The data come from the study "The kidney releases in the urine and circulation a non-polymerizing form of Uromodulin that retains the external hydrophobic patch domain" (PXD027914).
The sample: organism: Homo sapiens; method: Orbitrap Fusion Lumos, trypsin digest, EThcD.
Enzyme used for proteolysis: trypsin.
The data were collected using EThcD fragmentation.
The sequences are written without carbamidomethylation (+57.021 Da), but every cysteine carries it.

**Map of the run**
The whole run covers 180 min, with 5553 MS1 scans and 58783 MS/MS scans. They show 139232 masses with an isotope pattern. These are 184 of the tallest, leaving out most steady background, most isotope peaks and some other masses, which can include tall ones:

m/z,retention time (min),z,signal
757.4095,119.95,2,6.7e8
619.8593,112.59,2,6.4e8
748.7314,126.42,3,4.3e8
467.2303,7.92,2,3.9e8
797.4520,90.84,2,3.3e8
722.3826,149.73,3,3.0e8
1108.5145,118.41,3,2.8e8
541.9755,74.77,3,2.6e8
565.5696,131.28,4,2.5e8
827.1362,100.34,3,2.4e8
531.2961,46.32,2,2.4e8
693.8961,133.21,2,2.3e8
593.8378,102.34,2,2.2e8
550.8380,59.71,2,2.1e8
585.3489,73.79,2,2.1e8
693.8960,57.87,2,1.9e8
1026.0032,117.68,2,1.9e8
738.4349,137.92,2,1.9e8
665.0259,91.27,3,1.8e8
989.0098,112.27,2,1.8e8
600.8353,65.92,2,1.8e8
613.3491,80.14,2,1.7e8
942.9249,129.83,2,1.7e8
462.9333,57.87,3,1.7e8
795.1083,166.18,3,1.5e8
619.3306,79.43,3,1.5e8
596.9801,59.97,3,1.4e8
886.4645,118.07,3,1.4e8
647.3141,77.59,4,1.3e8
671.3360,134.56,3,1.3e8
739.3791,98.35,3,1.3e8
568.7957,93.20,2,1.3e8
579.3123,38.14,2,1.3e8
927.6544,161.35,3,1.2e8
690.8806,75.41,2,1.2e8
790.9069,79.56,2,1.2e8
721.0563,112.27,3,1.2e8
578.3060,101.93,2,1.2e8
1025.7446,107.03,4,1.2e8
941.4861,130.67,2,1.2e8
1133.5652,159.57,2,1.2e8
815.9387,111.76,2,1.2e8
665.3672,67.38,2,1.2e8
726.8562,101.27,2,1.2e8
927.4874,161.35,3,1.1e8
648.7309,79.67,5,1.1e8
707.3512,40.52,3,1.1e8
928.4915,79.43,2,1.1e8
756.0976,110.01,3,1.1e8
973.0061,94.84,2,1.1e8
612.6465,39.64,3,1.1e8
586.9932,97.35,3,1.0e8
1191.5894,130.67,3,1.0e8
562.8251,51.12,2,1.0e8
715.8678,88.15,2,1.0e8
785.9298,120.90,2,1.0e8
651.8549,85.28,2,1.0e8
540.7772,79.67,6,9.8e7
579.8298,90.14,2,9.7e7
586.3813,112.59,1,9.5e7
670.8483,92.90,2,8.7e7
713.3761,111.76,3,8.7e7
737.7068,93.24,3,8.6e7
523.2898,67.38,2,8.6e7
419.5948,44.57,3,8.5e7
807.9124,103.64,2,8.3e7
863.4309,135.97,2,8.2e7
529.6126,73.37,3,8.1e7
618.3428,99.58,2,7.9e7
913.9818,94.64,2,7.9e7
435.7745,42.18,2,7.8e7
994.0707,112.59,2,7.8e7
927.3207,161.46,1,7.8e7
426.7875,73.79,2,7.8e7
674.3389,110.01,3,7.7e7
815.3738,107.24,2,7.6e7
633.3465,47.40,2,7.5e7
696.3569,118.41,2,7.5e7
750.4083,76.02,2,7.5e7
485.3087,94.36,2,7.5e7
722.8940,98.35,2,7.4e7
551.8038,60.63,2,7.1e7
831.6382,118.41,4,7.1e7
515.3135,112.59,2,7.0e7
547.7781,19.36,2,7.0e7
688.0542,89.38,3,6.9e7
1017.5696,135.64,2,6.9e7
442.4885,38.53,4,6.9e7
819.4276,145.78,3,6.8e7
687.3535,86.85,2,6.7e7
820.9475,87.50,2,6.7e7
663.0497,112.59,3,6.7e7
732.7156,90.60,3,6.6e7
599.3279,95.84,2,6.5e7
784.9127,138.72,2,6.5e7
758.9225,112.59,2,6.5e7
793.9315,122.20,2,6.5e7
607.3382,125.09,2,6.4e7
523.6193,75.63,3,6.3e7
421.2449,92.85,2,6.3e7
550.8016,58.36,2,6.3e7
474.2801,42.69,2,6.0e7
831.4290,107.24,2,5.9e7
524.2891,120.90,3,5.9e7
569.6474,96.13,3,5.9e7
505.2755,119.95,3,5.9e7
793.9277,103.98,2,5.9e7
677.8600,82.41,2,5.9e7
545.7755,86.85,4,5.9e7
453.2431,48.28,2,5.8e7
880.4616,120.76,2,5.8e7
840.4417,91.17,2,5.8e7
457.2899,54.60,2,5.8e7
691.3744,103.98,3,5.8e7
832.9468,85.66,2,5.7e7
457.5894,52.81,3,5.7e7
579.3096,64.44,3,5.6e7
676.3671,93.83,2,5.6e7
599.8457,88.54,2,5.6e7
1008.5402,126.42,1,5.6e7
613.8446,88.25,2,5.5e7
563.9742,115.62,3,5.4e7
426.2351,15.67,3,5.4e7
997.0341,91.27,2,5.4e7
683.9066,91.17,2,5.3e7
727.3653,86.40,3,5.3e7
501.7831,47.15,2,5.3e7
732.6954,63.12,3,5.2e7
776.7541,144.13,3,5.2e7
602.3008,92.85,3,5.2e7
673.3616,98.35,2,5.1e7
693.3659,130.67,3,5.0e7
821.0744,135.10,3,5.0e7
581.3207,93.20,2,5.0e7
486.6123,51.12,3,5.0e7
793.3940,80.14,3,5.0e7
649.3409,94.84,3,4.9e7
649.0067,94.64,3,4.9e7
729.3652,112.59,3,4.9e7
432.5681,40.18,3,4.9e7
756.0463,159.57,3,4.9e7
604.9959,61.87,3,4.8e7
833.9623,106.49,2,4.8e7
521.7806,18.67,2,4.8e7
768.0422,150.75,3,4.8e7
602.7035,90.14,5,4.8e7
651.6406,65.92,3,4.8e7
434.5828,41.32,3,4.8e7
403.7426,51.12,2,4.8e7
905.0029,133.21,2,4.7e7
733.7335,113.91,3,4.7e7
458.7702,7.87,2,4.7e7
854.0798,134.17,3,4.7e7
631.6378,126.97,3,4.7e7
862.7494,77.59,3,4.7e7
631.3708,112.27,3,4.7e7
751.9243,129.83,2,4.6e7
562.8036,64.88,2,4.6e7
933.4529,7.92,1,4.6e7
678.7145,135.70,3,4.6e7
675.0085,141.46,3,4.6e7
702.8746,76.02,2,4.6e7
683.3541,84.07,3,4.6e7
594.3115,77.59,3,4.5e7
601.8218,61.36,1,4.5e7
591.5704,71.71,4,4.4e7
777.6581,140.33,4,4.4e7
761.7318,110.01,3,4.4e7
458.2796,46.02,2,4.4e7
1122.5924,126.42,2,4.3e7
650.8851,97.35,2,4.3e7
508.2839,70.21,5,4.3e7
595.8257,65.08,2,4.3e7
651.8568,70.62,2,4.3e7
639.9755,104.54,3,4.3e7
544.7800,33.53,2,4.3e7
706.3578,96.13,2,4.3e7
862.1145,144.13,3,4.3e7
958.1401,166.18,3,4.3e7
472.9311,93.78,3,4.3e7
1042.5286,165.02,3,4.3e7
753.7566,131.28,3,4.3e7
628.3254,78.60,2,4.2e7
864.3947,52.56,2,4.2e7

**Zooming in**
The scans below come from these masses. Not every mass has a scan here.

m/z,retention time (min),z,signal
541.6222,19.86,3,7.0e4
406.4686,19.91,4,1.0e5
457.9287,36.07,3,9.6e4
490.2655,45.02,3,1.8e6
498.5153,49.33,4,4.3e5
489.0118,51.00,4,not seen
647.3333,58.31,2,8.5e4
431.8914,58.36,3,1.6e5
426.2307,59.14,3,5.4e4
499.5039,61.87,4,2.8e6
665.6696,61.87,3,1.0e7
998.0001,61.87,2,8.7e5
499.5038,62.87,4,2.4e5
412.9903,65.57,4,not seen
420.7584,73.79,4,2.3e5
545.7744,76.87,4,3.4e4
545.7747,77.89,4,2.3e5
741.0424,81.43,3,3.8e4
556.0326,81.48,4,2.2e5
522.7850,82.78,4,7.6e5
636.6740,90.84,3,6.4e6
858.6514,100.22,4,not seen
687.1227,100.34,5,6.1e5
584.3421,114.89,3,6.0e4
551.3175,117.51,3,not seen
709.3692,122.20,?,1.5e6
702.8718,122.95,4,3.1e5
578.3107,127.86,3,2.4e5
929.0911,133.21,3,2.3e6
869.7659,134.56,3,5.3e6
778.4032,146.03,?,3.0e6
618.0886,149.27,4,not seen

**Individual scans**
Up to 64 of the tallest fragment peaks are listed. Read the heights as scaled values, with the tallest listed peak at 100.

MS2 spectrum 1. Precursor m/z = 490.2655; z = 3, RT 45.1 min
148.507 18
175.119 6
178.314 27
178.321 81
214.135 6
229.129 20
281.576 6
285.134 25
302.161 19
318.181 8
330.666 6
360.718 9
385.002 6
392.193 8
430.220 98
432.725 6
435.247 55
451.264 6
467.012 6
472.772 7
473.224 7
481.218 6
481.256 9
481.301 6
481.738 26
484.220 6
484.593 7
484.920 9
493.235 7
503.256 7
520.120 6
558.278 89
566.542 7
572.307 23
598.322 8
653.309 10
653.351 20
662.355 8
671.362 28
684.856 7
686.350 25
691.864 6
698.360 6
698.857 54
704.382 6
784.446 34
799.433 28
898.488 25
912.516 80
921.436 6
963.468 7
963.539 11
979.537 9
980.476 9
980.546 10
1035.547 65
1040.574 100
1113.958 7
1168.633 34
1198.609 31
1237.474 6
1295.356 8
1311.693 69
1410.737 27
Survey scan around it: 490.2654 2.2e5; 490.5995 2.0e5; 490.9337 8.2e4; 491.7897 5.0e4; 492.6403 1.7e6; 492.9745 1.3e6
Ions assigned: 175.119 is y1 | 285.134 is b2 | 302.161 is c2 | 430.220 is c3 | 432.725 is b7-NH3(2+) | 435.247 is z3 | 451.264 is y3 | 484.593 is p-NH3(3+) | 558.278 is c4 | 572.307 is z4 | 653.351 is z10(2+) | 671.362 is c5 | 686.350 is z5 | 784.446 is c6 | 799.433 is z6 | 898.488 is c7 | 912.516 is z7 | 1035.547 is c8 | 1040.574 is z8 | 1168.633 is z9 | 1198.609 is c9 | 1311.693 is c10
Interpretation: FHQQLLNHYLR
Estimated confidence: very strong, 99%

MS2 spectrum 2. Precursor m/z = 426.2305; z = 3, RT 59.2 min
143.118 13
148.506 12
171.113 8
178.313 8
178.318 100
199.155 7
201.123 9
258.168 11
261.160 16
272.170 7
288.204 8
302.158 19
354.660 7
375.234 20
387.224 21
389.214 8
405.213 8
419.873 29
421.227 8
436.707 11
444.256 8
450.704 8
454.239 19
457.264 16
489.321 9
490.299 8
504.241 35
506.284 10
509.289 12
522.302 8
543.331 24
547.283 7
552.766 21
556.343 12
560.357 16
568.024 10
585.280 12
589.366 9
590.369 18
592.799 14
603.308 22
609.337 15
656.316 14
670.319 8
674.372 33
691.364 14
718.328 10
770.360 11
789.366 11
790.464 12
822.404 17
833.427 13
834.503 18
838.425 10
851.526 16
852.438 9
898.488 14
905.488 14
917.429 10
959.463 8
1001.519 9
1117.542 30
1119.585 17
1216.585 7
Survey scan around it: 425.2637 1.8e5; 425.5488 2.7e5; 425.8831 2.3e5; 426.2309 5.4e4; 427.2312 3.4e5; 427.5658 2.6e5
Ions assigned: 258.168 is z2 | 272.170 is b5(2+) | 302.158 is y5(2+) | 387.224 is b7(2+) | 389.214 is y3 | 489.321 is c4 | 504.241 is y4 | 543.331 is b5 | 560.357 is c5 | 603.308 is y5 | 674.372 is b6 | 718.328 is z6 | 789.366 is z7 | 790.464 is c7 | 905.488 is c8 | 1001.519 is z9 | 1119.585 is c10
Interpretation: KMLVAMVDDVR
Estimated confidence: very strong, 99%

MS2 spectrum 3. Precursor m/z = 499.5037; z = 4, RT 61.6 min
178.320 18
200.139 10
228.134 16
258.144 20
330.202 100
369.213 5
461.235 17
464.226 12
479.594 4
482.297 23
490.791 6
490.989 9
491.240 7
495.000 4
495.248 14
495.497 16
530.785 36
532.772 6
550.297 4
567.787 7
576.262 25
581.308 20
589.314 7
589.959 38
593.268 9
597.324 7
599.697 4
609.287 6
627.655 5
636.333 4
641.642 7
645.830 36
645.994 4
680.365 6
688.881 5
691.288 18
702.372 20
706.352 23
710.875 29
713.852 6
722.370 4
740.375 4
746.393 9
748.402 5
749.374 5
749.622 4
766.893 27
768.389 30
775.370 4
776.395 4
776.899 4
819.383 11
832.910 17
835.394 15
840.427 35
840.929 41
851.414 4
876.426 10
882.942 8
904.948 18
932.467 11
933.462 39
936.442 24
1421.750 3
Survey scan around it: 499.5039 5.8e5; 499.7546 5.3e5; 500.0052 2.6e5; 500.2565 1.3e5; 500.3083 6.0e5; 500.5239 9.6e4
Ions assigned: 200.139 is a2 | 228.134 is b2 | 461.235 is c4 | 464.226 is z4 | 479.594 is y12(3+) | 495.000 is p-H2O(4+) | 495.248 is p-NH3(4+) | 495.497 is p-NH3(4+) iso1 | 530.785 is c9(2+) | 532.772 is z9(2+) | 576.262 is c5 | 581.308 is c10(2+) | 589.314 is z10(2+) | 589.959 is y15(3+) | 593.268 is z5 | 597.324 is y10(2+) | 609.287 is y5 | 627.655 is y16(3+) | 645.830 is c11(2+) | 691.288 is c6 | 702.372 is c12(2+) | 706.352 is z6 | 710.875 is z12(2+) | 722.370 is y6 | 749.374 is b13-H2O(2+) | 766.893 is c13(2+) | 768.389 is z13(2+) | 776.395 is y13(2+) | 776.899 is y13(2+) iso1 | 819.383 is c7 | 832.910 is z14(2+) | 835.394 is z7 | 840.427 is c14(2+) | 840.929 is c14(2+) iso1 | 851.414 is y7 | 876.426 is z15(2+) | 904.948 is c15(2+) | 932.467 is c8 | 933.462 is c16(2+) | 936.442 is z8 | 1421.750 is z12+H
Interpretation: NLSEDDKLKTELEFEGK
Estimated confidence: very strong, 99%

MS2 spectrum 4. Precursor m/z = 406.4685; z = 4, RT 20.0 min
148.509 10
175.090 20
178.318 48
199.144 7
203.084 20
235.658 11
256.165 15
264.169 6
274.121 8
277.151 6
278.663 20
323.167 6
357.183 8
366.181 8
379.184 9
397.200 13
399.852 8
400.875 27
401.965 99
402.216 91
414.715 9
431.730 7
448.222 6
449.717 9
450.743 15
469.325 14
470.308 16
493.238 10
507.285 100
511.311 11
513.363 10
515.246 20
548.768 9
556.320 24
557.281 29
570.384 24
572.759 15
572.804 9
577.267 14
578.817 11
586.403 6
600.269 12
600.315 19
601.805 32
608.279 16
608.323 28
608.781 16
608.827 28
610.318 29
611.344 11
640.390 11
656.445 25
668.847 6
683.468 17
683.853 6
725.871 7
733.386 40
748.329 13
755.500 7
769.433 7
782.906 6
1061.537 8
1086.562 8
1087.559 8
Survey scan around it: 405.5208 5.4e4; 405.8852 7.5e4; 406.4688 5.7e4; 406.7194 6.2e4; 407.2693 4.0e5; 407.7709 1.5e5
Ions assigned: 235.658 is y4(2+) | 264.169 is y5(2+) | 277.151 is c5(2+) | 366.181 is b10(3+) | 397.200 is b7-H2O(2+) | 401.965 is p-H2O(4+) | 402.216 is p-NH3(4+) | 414.715 is c7(2+) | 449.717 is b8(2+) | 470.308 is y4 | 511.311 is z5 | 548.768 is b10(2+) | 557.281 is c10(2+) | 572.804 is y11(2+) | 668.847 is z13(2+) | 683.853 is c13(2+) | 725.871 is z14(2+) | 733.386 is c14(2+)
Interpretation: RNAHGFQSPTGPVVR
Estimated confidence: very strong, 99%

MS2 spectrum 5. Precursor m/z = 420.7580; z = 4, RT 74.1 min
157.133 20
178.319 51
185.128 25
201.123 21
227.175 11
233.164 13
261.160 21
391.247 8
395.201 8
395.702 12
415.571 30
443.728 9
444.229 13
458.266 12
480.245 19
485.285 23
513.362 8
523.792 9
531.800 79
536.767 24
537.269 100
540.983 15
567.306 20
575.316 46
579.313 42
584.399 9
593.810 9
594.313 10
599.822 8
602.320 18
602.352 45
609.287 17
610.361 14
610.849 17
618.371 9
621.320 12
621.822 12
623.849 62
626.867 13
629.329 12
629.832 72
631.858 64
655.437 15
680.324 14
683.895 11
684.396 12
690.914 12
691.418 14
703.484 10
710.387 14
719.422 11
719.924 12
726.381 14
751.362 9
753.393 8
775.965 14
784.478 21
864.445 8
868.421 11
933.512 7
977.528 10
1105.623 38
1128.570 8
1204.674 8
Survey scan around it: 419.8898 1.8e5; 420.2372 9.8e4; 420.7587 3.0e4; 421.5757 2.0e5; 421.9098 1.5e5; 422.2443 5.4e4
Ions assigned: 227.175 is b2 | 485.285 is y13(3+) | 610.361 is z11(2+) | 618.371 is y11(2+) | 626.867 is c11(2+) | 683.895 is z12(2+) | 684.396 is z12(2+) iso1 | 690.914 is c12(2+) | 691.418 is c12(2+) iso1 | 703.484 is c6 | 719.422 is c13(2+) | 719.924 is c13(2+) iso1 | 775.965 is c14(2+) | 977.528 is y9-NH3 | 1105.623 is y10-NH3
Interpretation: LLAFLKEPEPPKGLK
Estimated confidence: strong, 90%

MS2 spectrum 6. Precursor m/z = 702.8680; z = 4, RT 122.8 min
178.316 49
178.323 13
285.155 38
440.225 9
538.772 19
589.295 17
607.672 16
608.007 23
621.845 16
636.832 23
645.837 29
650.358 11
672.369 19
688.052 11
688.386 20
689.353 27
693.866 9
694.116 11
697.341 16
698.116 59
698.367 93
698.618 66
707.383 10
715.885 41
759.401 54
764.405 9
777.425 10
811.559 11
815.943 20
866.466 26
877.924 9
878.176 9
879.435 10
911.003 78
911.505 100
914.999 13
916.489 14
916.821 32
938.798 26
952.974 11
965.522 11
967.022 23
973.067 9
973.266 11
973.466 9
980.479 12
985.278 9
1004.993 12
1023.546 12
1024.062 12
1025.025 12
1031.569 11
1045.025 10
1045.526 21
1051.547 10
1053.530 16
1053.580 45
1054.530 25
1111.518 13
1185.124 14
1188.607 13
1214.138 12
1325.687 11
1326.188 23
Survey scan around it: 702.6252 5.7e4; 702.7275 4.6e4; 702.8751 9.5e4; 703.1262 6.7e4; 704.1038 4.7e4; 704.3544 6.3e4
Ions assigned: nothing assigned
Interpretation: unknown

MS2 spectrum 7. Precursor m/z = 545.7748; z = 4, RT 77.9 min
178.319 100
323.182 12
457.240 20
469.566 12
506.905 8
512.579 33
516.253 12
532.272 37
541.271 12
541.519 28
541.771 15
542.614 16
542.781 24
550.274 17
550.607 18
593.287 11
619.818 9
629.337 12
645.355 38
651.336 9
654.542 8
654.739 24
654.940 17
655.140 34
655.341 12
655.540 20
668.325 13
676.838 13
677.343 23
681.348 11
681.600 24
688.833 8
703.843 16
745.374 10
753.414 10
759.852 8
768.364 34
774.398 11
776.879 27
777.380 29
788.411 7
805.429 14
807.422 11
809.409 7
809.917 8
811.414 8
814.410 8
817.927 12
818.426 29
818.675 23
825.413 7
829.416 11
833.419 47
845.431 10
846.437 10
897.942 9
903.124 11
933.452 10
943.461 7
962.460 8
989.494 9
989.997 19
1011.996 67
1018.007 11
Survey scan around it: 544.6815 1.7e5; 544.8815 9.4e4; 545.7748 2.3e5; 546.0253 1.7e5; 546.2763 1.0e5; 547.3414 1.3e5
Ions assigned: 323.182 is y5(2+) | 469.566 is b13(3+) | 512.579 is b14(3+) | 516.253 is z4 | 532.272 is y4 | 541.271 is p-H2O(4+) | 541.519 is p-NH3(4+) | 541.771 is p-NH3(4+) iso1 | 550.274 is b15(3+) | 550.607 is b15(3+) iso1 | 593.287 is b16(3+) | 619.818 is c11(2+) | 629.337 is z5 | 645.355 is y5 | 668.325 is b12(2+) | 676.838 is c12(2+) | 688.833 is z12(2+) | 703.843 is b13(2+) | 745.374 is z13(2+) | 759.852 is b14-NH3(2+) | 768.364 is b14(2+) | 774.398 is y6 | 776.879 is c14(2+) | 777.380 is c14(2+) iso1 | 788.411 is b7 | 805.429 is c7 | 829.416 is z7 | 833.419 is c15(2+) | 845.431 is y7 | 846.437 is y7 iso1 | 897.942 is c16(2+) | 943.461 is z8 | 962.460 is c17(2+) | 989.494 is z17(2+) | 989.997 is z17(2+) iso1 | 1011.996 is c18(2+) | 1018.007 is z18(2+)
Interpretation: EGLTHHISAQFNAELEEVR
Estimated confidence: very strong, 99%

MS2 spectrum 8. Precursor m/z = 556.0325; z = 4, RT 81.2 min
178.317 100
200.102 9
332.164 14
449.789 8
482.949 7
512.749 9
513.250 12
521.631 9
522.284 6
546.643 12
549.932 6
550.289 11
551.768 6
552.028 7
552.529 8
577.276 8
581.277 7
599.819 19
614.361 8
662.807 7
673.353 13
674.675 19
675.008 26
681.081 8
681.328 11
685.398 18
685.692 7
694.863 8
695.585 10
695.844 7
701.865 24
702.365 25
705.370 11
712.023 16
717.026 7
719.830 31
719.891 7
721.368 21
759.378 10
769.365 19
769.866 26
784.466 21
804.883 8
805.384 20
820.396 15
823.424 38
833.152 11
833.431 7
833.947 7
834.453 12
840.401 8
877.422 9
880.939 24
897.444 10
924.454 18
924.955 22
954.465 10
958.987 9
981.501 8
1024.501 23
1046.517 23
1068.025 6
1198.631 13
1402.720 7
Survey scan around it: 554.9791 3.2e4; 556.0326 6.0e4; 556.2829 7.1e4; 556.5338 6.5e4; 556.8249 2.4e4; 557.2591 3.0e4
Ions assigned: 200.102 is b2 | 332.164 is internal SLM | 512.749 is z9(2+) | 513.250 is z13(3+) | 577.276 is z5 | 581.277 is z10(2+) | 599.819 is c11(2+) | 614.361 is c6 | 662.807 is z11(2+) | 673.353 is c12(2+) | 674.675 is y18(3+) | 675.008 is y18(3+) iso1 | 685.398 is c7 | 701.865 is c13(2+) | 702.365 is c13(2+) iso1 | 705.370 is z6 | 712.023 is z19(3+) | 719.830 is z12(2+) | 759.378 is c14(2+) | 769.365 is z13(2+) | 769.866 is z13(2+) iso1 | 784.466 is c8 | 804.883 is z14(2+) | 820.396 is z7 | 823.424 is c15(2+) | 840.401 is z15(2+) | 877.422 is z8 | 880.939 is c16(2+) | 924.454 is c17(2+) | 924.955 is c17(2+) iso1 | 1046.517 is c19(2+) | 1198.631 is c11 | 1402.720 is c13
Interpretation: AQVNLAAVNYHFGDKDSLMK
Estimated confidence: very strong, 99%

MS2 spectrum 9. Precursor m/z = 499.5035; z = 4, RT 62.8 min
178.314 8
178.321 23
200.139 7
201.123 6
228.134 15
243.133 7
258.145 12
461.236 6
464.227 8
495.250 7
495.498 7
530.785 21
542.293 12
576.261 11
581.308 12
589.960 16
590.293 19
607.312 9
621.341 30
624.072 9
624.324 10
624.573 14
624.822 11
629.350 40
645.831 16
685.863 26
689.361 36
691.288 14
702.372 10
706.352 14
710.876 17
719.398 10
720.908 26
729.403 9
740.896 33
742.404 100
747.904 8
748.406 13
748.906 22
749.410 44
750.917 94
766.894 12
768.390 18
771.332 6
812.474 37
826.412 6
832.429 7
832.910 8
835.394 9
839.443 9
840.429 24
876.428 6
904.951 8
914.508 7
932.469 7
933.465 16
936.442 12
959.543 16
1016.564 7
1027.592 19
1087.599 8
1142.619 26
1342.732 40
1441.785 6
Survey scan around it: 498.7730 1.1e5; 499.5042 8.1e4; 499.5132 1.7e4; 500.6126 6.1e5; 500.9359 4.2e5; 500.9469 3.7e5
The same precursor as scan 3. Shared peaks include scan 3's z4, z6, z7, z8, z12(2+), z13(2+), z14(2+) and z15(2+).
Ions assigned: 200.139 is a2 | 228.134 is b2 | 461.236 is c4 | 464.227 is z4 | 495.250 is p-NH3(4+) | 495.498 is p-NH3(4+) iso1 | 530.785 is c9(2+) | 576.261 is c5 | 581.308 is c10(2+) | 589.960 is y15(3+) | 590.293 is y15(3+) iso1 | 645.831 is c11(2+) | 691.288 is c6 | 702.372 is c12(2+) | 706.352 is z6 | 710.876 is z12(2+) | 766.894 is c13(2+) | 768.390 is z13(2+) | 832.910 is z14(2+) | 835.394 is z7 | 840.429 is c14(2+) | 876.428 is z15(2+) | 904.951 is c15(2+) | 932.469 is c8 | 933.465 is c16(2+) | 936.442 is z8
Interpretation: NLSEDDKLKTELEFEGK
Estimated confidence: very strong, 99%

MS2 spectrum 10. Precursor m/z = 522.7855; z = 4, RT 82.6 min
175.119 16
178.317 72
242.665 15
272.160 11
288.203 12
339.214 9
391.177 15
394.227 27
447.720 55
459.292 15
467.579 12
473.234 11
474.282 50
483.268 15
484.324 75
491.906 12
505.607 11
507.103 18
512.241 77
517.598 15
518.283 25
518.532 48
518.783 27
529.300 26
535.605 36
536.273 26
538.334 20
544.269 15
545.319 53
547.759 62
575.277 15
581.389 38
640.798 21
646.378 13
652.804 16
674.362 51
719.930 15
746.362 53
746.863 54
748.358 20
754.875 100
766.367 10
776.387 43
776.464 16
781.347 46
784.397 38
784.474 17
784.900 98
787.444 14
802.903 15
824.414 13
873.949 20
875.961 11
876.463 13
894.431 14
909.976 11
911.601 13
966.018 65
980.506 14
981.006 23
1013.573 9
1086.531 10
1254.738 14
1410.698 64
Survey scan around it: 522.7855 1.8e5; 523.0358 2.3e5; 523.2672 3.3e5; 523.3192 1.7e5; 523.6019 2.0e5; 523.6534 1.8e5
Ions assigned: 175.119 is y1 | 242.665 is y4(2+) | 272.160 is internal TGL | 288.203 is y2 | 339.214 is c3 | 474.282 is b5-H2O | 484.324 is y4 | 518.283 is p-H2O(4+) | 518.532 is p-NH3(4+) | 518.783 is p-NH3(4+) iso1 | 535.605 is b15(3+) | 544.269 is b10-H2O(2+) | 581.389 is z5 | 646.378 is c6 | 746.362 is b14(2+) | 746.863 is b14(2+) iso1 | 754.875 is c14(2+) | 802.903 is b15(2+) | 875.961 is z16(2+) | 876.463 is z16(2+) iso1 | 966.018 is c18(2+)
Interpretation: HIALGHNQYAPMTGLPVLR
Estimated confidence: moderate, 70%
Lower-ranked matches: something else [very weak, 30%]

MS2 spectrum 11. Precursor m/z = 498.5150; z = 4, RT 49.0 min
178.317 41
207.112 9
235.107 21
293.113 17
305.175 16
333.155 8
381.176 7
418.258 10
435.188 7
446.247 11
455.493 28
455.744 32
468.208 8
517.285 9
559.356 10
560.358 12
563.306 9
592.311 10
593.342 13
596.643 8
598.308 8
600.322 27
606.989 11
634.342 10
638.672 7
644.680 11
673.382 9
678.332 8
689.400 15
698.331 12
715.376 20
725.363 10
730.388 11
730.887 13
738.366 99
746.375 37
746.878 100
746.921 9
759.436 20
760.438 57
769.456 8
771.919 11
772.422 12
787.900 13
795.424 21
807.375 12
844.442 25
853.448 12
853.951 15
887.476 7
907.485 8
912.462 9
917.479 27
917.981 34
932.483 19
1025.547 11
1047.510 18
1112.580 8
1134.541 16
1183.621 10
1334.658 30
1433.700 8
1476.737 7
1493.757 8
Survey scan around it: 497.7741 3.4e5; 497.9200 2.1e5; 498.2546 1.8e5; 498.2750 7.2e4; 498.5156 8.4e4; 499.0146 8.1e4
Ions assigned: 305.175 is c2 | 418.258 is c3 | 563.306 is z4 | 593.342 is c10(2+) | 678.332 is z5 | 715.376 is c12(2+) | 730.388 is z12(2+) | 730.887 is z12(2+) iso1 | 771.919 is c13(2+) | 772.422 is c13(2+) iso1 | 787.900 is z13(2+) | 807.375 is z6 | 844.442 is z14(2+) | 853.448 is c14(2+) | 853.951 is c14(2+) iso1 | 887.476 is c7 | 917.479 is c15(2+) | 917.981 is c15(2+) iso1
Interpretation: MRLDKPEGIKEDLYQR
Estimated confidence: moderate, 75%
Lower-ranked matches: MRLDKPEGLKEDLYQR [very weak, 25%]
The I/L forms fit the peaks equally well.

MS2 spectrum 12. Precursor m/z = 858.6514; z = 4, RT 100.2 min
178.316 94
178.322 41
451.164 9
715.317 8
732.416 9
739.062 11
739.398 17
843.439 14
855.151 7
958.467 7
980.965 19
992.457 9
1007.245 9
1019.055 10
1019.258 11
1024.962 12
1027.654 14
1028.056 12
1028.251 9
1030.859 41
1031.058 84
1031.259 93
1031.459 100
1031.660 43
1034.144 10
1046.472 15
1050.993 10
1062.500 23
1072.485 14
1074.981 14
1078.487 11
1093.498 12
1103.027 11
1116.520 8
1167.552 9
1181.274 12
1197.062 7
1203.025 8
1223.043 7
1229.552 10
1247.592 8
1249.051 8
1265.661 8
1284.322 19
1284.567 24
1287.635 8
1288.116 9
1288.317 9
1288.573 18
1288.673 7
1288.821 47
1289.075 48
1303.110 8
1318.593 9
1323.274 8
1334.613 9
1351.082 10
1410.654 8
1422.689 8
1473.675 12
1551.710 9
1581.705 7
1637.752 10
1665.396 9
Ions assigned: 732.416 is z6 | 1034.144 is z27(3+) | 1072.485 is z28(3+) | 1093.498 is c20(2+) | 1167.552 is y20(2+) | 1229.552 is c11 | 1247.592 is z10 | 1303.110 is y23(2+) | 1351.082 is c24(2+) | 1473.675 is c13 | 1637.752 is c29(2+)
Interpretation: TVDHMKDEAANFPDPADRASQEEEFALELR
Estimated confidence: strong, 90%

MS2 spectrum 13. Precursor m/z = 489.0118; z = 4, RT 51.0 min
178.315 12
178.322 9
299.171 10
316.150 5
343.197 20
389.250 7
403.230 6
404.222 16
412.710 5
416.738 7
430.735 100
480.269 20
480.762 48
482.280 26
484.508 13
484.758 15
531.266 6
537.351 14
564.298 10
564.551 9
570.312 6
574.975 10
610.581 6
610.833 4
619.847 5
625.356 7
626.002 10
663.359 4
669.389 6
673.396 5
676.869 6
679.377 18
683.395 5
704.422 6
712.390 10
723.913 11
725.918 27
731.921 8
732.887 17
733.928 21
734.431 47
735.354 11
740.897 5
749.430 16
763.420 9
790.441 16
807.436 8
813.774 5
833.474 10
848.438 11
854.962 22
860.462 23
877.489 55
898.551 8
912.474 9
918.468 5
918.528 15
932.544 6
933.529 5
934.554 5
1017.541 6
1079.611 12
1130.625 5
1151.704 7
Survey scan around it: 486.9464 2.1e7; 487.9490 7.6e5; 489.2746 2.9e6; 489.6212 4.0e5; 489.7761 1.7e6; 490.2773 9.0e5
Ions assigned: 412.710 is z7(2+) | 484.508 is p-H2O(4+) | 484.758 is p-NH3(4+) | 531.266 is z4 | 570.312 is c16(3+) | 574.975 is y16(3+) | 619.847 is y11(2+) | 676.869 is y13(2+) | 712.390 is c14(2+) | 732.887 is z14(2+) | 740.897 is y14(2+) | 790.441 is c15(2+) | 854.962 is c16(2+) | 912.474 is c17(2+) | 918.468 is c9 | 1017.541 is c10 | 1130.625 is c11
Interpretation: MVLEQGGSVVIVGHREDK
Estimated confidence: very strong, 99%

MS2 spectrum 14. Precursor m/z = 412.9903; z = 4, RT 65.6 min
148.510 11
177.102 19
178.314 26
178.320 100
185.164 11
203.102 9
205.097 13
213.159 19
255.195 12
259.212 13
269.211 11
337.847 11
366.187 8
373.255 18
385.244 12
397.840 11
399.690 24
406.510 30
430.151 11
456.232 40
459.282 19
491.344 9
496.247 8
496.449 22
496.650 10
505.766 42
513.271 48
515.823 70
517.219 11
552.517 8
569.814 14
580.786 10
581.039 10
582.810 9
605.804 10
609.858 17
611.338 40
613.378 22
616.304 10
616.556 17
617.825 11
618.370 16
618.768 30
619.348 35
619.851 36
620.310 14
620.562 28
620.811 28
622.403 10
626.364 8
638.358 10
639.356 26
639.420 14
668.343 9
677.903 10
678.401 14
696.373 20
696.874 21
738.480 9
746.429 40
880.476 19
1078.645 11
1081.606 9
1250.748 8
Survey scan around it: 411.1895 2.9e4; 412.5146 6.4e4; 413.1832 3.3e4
Ions assigned: 259.212 is c2 | 373.255 is c3 | 399.690 is y6(2+) | 456.232 is y7(2+) | 491.344 is c9(2+) | 505.766 is y8(2+) | 582.810 is z10(2+) | 613.378 is c11(2+) | 638.358 is y11-H2O(2+) | 639.356 is z11(2+) | 639.420 is b6 | 677.903 is c12(2+) | 678.401 is c12(2+) iso1 | 696.373 is z12(2+) | 696.874 is z12(2+) iso1 | 738.480 is b7 | 746.429 is c13(2+)
Interpretation: IKNLGLVIIDEEHR
Estimated confidence: very strong, 99%

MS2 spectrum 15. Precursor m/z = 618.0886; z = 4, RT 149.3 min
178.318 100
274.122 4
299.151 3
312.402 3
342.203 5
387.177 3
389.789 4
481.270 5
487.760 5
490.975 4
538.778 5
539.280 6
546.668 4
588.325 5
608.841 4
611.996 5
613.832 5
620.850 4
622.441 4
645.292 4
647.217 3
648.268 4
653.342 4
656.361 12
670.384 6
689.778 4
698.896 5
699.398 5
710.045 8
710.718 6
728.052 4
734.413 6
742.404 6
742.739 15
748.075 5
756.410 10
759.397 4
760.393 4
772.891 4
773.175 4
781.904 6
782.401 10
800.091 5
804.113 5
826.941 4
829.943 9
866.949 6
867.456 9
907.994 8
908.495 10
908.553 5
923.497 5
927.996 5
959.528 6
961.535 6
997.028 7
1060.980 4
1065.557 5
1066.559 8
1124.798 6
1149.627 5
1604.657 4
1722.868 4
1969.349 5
Ions assigned: 342.203 is b3 | 613.832 is p-NH3(4+) | 620.850 is z11(2+) | 656.361 is c6 | 670.384 is z12(2+) | 698.896 is z13(2+) | 699.398 is z13(2+) iso1 | 710.045 is y19(3+) | 710.718 is c19(3+) | 742.404 is z20(3+) | 742.739 is b20(3+) | 756.410 is z14(2+) | 781.904 is c14(2+) | 782.401 is c14(2+) iso1 | 829.943 is z15(2+) | 866.949 is c16(2+) | 867.456 is c16(2+) iso1 | 907.994 is z16(2+) | 908.495 is z16(2+) iso1 | 908.553 is z8 | 923.497 is c17(2+) | 959.528 is c8 | 997.028 is c18(2+) | 1065.557 is c19(2+)
Interpretation: LDLPAERFDGVFANAVLFHIPK
Estimated confidence: very strong, 99%

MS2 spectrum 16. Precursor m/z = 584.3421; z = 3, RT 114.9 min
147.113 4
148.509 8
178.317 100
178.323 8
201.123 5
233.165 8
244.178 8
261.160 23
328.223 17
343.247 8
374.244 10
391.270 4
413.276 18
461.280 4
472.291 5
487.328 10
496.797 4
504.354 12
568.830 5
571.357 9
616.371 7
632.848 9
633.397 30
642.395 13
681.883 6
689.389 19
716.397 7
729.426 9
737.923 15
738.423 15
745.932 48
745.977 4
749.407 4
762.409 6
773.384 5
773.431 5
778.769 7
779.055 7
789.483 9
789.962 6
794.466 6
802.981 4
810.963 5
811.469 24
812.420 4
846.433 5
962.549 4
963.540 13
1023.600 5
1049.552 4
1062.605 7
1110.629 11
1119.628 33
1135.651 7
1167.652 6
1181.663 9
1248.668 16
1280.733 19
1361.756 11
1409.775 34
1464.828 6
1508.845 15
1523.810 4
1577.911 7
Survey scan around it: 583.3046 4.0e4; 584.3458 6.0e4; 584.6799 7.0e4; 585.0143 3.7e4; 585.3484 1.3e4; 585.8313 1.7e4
Ions assigned: 147.113 is y1 | 233.165 is a2 | 244.178 is z2 | 261.160 is b2 | 343.247 is z3 | 374.244 is b3 | 391.270 is c3 | 472.291 is z4 | 487.328 is b4 | 504.354 is c4 | 571.357 is z5 | 616.371 is b5 | 632.848 is y12(2+) | 633.397 is c5 | 642.395 is z6 | 689.389 is y13(2+) | 729.426 is z7 | 737.923 is z14(2+) | 738.423 is z14(2+) iso1 | 745.932 is y14(2+) | 789.483 is c7 | 794.466 is z15(2+) | 811.469 is c15(2+) | 963.540 is z9 | 1023.600 is c9 | 1062.605 is z10 | 1110.629 is c10 | 1119.628 is z11 | 1135.651 is y11 | 1181.663 is c11 | 1248.668 is z12 | 1280.733 is c12 | 1361.756 is z13 | 1409.775 is c13 | 1508.845 is c14
Interpretation: FLLLEGVHPSAVEVLK
Estimated confidence: very strong, 99%

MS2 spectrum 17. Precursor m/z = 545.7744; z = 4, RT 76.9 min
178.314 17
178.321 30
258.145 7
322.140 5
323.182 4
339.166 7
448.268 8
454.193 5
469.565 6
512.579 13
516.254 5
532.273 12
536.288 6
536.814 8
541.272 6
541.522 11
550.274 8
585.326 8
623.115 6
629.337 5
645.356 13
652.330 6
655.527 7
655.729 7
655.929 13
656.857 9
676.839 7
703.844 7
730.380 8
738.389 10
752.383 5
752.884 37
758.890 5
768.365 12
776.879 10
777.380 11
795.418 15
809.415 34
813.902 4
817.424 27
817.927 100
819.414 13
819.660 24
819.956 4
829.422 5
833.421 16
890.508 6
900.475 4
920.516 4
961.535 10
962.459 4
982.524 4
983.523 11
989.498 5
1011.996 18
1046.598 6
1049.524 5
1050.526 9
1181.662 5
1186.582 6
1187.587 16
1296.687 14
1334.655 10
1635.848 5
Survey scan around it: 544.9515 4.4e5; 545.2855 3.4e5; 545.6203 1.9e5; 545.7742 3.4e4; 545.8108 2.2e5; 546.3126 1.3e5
The same precursor as scan 7. The peaks in common include scan 7's c18(2+), y4, y5, y5(2+), z4, z5, z7 and z17(2+).
Ions assigned: 323.182 is y5(2+) | 469.565 is b13(3+) | 512.579 is b14(3+) | 516.254 is z4 | 532.273 is y4 | 541.272 is p-H2O(4+) | 541.522 is p-NH3(4+) | 550.274 is b15(3+) | 629.337 is z5 | 645.356 is y5 | 676.839 is c12(2+) | 703.844 is b13(2+) | 768.365 is b14(2+) | 776.879 is c14(2+) | 777.380 is c14(2+) iso1 | 813.902 is z14(2+) | 829.422 is z7 | 833.421 is c15(2+) | 962.459 is c17(2+) | 989.498 is z17(2+) | 1011.996 is c18(2+)
Interpretation: EGLTHHISAQFNAELEEVR
Estimated confidence: strong, 90%

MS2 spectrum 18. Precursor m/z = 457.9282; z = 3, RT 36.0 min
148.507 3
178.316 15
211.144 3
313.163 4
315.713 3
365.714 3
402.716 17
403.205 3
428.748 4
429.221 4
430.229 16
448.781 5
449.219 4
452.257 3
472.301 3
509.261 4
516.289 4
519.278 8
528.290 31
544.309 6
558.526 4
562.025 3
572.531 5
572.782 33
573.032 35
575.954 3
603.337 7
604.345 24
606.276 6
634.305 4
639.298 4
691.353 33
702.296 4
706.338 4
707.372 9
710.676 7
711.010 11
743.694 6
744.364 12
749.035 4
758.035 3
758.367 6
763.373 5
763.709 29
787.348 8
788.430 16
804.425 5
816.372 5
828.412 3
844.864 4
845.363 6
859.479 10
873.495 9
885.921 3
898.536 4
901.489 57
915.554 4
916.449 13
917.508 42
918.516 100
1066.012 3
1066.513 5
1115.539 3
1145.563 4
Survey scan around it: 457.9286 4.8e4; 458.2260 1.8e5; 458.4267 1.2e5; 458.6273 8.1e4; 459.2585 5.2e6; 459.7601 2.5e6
Ions assigned: 313.163 is b6-NH3(2+) | 365.714 is y6(2+) | 403.205 is y3 | 428.748 is b8(2+) | 452.257 is p-NH3(3+) | 516.289 is y4
Interpretation: LRSEGVTILNNR
Estimated confidence: strong, 90%

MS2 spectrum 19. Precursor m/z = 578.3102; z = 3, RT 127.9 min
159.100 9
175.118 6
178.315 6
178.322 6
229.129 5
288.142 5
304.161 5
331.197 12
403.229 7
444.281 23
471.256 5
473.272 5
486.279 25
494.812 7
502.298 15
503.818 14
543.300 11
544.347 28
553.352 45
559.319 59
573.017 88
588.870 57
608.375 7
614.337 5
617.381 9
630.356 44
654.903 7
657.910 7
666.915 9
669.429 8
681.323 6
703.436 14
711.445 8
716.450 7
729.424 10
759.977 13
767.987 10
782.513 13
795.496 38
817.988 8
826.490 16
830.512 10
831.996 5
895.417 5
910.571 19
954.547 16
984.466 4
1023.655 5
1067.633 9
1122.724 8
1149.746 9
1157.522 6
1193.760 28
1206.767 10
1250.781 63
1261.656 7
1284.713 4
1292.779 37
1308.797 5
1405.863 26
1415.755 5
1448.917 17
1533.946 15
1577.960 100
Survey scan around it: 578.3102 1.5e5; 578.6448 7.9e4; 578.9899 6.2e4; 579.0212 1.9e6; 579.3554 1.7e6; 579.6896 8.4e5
Ions assigned: 473.272 is c4 | 681.323 is y6 | 895.417 is y8 | 1261.656 is z12 | 1284.713 is c12 | 1415.755 is c13
Interpretation: LNDLGVIIDVSQMSTK
Estimated confidence: strong, 90%
Looks chimeric with: EALLKPLQLVAGVVER (3+, m/z 579.02): 175.118 is y1 | 304.161 is y2 | 403.229 is y3 | 502.298 is y4 | 559.319 is y5 | 630.356 is y6 | 729.424 is y7 | 1308.797 is y12

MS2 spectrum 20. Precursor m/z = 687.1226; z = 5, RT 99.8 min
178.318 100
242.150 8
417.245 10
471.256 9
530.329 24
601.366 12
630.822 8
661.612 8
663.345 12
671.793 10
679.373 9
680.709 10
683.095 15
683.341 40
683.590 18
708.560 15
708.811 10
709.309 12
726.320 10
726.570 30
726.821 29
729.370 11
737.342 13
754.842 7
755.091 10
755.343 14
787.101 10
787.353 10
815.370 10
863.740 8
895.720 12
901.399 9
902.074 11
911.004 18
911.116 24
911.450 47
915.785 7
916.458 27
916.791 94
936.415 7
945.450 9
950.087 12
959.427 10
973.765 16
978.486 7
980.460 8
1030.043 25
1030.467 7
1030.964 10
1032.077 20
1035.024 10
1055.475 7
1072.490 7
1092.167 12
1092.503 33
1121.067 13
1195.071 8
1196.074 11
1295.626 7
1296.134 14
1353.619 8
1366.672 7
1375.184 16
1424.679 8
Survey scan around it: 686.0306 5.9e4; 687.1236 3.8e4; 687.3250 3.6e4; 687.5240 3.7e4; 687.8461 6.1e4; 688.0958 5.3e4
Ions assigned: 417.245 is y3 | 530.329 is y4 | 601.366 is y5 | 671.793 is b12-NH3(2+) | 729.370 is c6 | 737.342 is c13(2+) | 863.740 is z23(3+) | 902.074 is z24(3+) | 936.415 is c17(2+) | 950.087 is c25(3+) | 973.765 is c26(3+) | 980.460 is z17(2+) | 1072.490 is z28(3+) | 1092.167 is c29(3+) | 1092.503 is c29(3+) iso1 | 1195.071 is z21(2+) | 1424.679 is y25(2+)
Interpretation: TVDHMKDEAANFPDPADRASQEEEFALELR
Estimated confidence: strong, 90%

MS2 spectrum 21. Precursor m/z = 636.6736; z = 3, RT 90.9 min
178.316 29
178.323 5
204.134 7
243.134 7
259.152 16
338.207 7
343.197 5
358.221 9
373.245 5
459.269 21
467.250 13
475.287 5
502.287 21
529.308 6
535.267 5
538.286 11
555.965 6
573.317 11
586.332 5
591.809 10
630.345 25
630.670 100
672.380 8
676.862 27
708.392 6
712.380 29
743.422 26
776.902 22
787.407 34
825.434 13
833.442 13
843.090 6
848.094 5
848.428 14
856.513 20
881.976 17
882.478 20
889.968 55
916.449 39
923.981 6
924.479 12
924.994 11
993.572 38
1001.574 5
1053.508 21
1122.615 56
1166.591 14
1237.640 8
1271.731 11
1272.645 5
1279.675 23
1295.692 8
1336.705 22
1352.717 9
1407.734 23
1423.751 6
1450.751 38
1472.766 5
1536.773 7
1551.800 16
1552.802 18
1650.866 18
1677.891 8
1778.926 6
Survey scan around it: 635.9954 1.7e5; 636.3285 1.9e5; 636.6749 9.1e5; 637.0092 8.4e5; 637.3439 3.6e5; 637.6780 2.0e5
Ions assigned: 204.134 is y2 | 243.134 is b2 | 259.152 is z3 | 338.207 is b3-H2O | 358.221 is z4 | 373.245 is c3 | 459.269 is z5 | 467.250 is b4-H2O | 475.287 is y5 | 502.287 is c4 | 535.267 is y10(2+) | 538.286 is b5-H2O | 555.965 is y16(3+) | 591.809 is y11(2+) | 630.345 is c6 | 630.670 is p-H2O(3+) | 672.380 is z7 | 676.862 is y13(2+) | 708.392 is b7-H2O | 712.380 is y14(2+) | 776.902 is y15(2+) | 787.407 is z8 | 825.434 is z16(2+) | 833.442 is y16(2+) | 856.513 is c8 | 881.976 is z17(2+) | 882.478 is z17(2+) iso1 | 889.968 is c17(2+) | 916.449 is z9 | 993.572 is c9 | 1053.508 is z10 | 1122.615 is c10 | 1166.591 is z11 | 1237.640 is c11 | 1279.675 is z12 | 1295.692 is y12 | 1336.705 is c12 | 1352.717 is y13 | 1407.734 is z14 | 1423.751 is y14 | 1450.751 is c13 | 1536.773 is z15 | 1551.800 is c14 | 1552.802 is y15 | 1650.866 is c15 | 1778.926 is c17
Interpretation: ELLEAGLLHEDVNTVAGK
Estimated confidence: very strong, 99%

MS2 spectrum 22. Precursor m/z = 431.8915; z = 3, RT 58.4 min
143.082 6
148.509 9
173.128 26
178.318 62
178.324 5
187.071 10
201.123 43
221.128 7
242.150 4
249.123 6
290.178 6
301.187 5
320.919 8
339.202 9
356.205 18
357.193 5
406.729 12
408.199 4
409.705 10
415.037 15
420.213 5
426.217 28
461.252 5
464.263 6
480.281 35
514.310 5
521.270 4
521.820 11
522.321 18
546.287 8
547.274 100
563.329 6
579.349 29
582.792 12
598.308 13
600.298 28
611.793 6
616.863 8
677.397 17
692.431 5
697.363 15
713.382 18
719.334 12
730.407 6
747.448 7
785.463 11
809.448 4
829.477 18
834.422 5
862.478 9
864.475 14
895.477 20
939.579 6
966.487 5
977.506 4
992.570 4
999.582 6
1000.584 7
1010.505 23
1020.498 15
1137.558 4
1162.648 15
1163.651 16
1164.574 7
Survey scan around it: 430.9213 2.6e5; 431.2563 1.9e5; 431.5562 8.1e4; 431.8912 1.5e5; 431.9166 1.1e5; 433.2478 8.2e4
Ions assigned: 173.128 is a2 | 201.123 is b2 | 301.187 is y3 | 357.193 is y7(2+) | 426.217 is p-NH3(3+) | 461.252 is c4 | 547.274 is y10(2+) | 582.792 is c11(2+) | 598.308 is c5 | 600.298 is y6 | 697.363 is z7 | 713.382 is y7 | 834.422 is z8 | 895.477 is c8 | 1010.505 is c9 | 1020.498 is z9 | 1164.574 is c11
Interpretation: SLGWHLPSDGPK
Estimated confidence: very strong, 99%

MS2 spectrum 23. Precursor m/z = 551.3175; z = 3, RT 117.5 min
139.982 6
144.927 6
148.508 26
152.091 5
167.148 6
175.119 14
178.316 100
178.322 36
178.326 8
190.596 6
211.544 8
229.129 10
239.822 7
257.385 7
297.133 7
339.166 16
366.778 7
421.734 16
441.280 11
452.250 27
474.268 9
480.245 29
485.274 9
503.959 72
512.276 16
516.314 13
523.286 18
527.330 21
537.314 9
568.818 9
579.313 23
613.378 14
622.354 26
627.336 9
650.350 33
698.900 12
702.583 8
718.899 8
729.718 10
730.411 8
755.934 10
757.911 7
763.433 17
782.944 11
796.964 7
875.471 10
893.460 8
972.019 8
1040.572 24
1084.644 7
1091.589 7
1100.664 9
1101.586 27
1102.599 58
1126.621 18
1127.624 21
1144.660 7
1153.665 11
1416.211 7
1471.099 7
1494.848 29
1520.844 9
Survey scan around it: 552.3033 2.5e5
Ions assigned: 175.119 is y1 | 485.274 is c10(2+) | 503.959 is y14(3+) | 512.276 is b11(2+) | 516.314 is y4 | 527.330 is c6 | 568.818 is b12(2+) | 613.378 is z5 | 698.900 is z13(2+) | 730.411 is b15-H2O(2+) | 782.944 is z15(2+) | 1040.572 is c11 | 1126.621 is z10 | 1127.624 is z10+H | 1153.665 is c12 | 1494.848 is c15
Interpretation: AAPAAKDVLDAIEVLR
Estimated confidence: moderate, 80%
Lower-ranked matches: something else [very weak, 20%]

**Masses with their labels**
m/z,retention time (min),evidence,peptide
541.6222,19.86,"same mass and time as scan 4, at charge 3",RNAHGFQSPTGPVVR
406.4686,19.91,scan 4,RNAHGFQSPTGPVVR
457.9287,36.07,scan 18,LRSEGVTILNNR
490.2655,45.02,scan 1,FHQQLLNHYLR
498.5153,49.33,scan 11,MRLDKPEGIKEDLYQR (I or L uncertain)
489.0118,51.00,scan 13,MVLEQGGSVVIVGHREDK
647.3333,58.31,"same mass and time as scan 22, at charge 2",SLGWHLPSDGPK
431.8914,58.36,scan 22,SLGWHLPSDGPK
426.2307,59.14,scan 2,KMLVAMVDDVR
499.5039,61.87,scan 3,NLSEDDKLKTELEFEGK
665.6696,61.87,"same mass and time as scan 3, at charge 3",NLSEDDKLKTELEFEGK
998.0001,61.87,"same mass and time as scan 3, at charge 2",NLSEDDKLKTELEFEGK
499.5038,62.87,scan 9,NLSEDDKLKTELEFEGK
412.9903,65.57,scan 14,IKNLGLVIIDEEHR
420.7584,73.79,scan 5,LLAFLKEPEPPKGLK
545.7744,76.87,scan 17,EGLTHHISAQFNAELEEVR
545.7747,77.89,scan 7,EGLTHHISAQFNAELEEVR
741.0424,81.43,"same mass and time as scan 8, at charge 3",AQVNLAAVNYHFGDKDSLMK
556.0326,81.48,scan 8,AQVNLAAVNYHFGDKDSLMK
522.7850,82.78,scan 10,HIALGHNQYAPMTGLPVLR (uncertain)
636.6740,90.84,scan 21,ELLEAGLLHEDVNTVAGK
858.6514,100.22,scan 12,TVDHMKDEAANFPDPADRASQEEEFALELR
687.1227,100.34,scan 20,TVDHMKDEAANFPDPADRASQEEEFALELR
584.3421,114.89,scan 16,FLLLEGVHPSAVEVLK
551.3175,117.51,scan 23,AAPAAKDVLDAIEVLR (uncertain)
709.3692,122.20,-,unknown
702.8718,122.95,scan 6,unknown
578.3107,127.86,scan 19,LNDLGVIIDVSQMSTK
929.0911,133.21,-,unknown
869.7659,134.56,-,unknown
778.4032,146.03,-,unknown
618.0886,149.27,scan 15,LDLPAERFDGVFANAVLFHIPK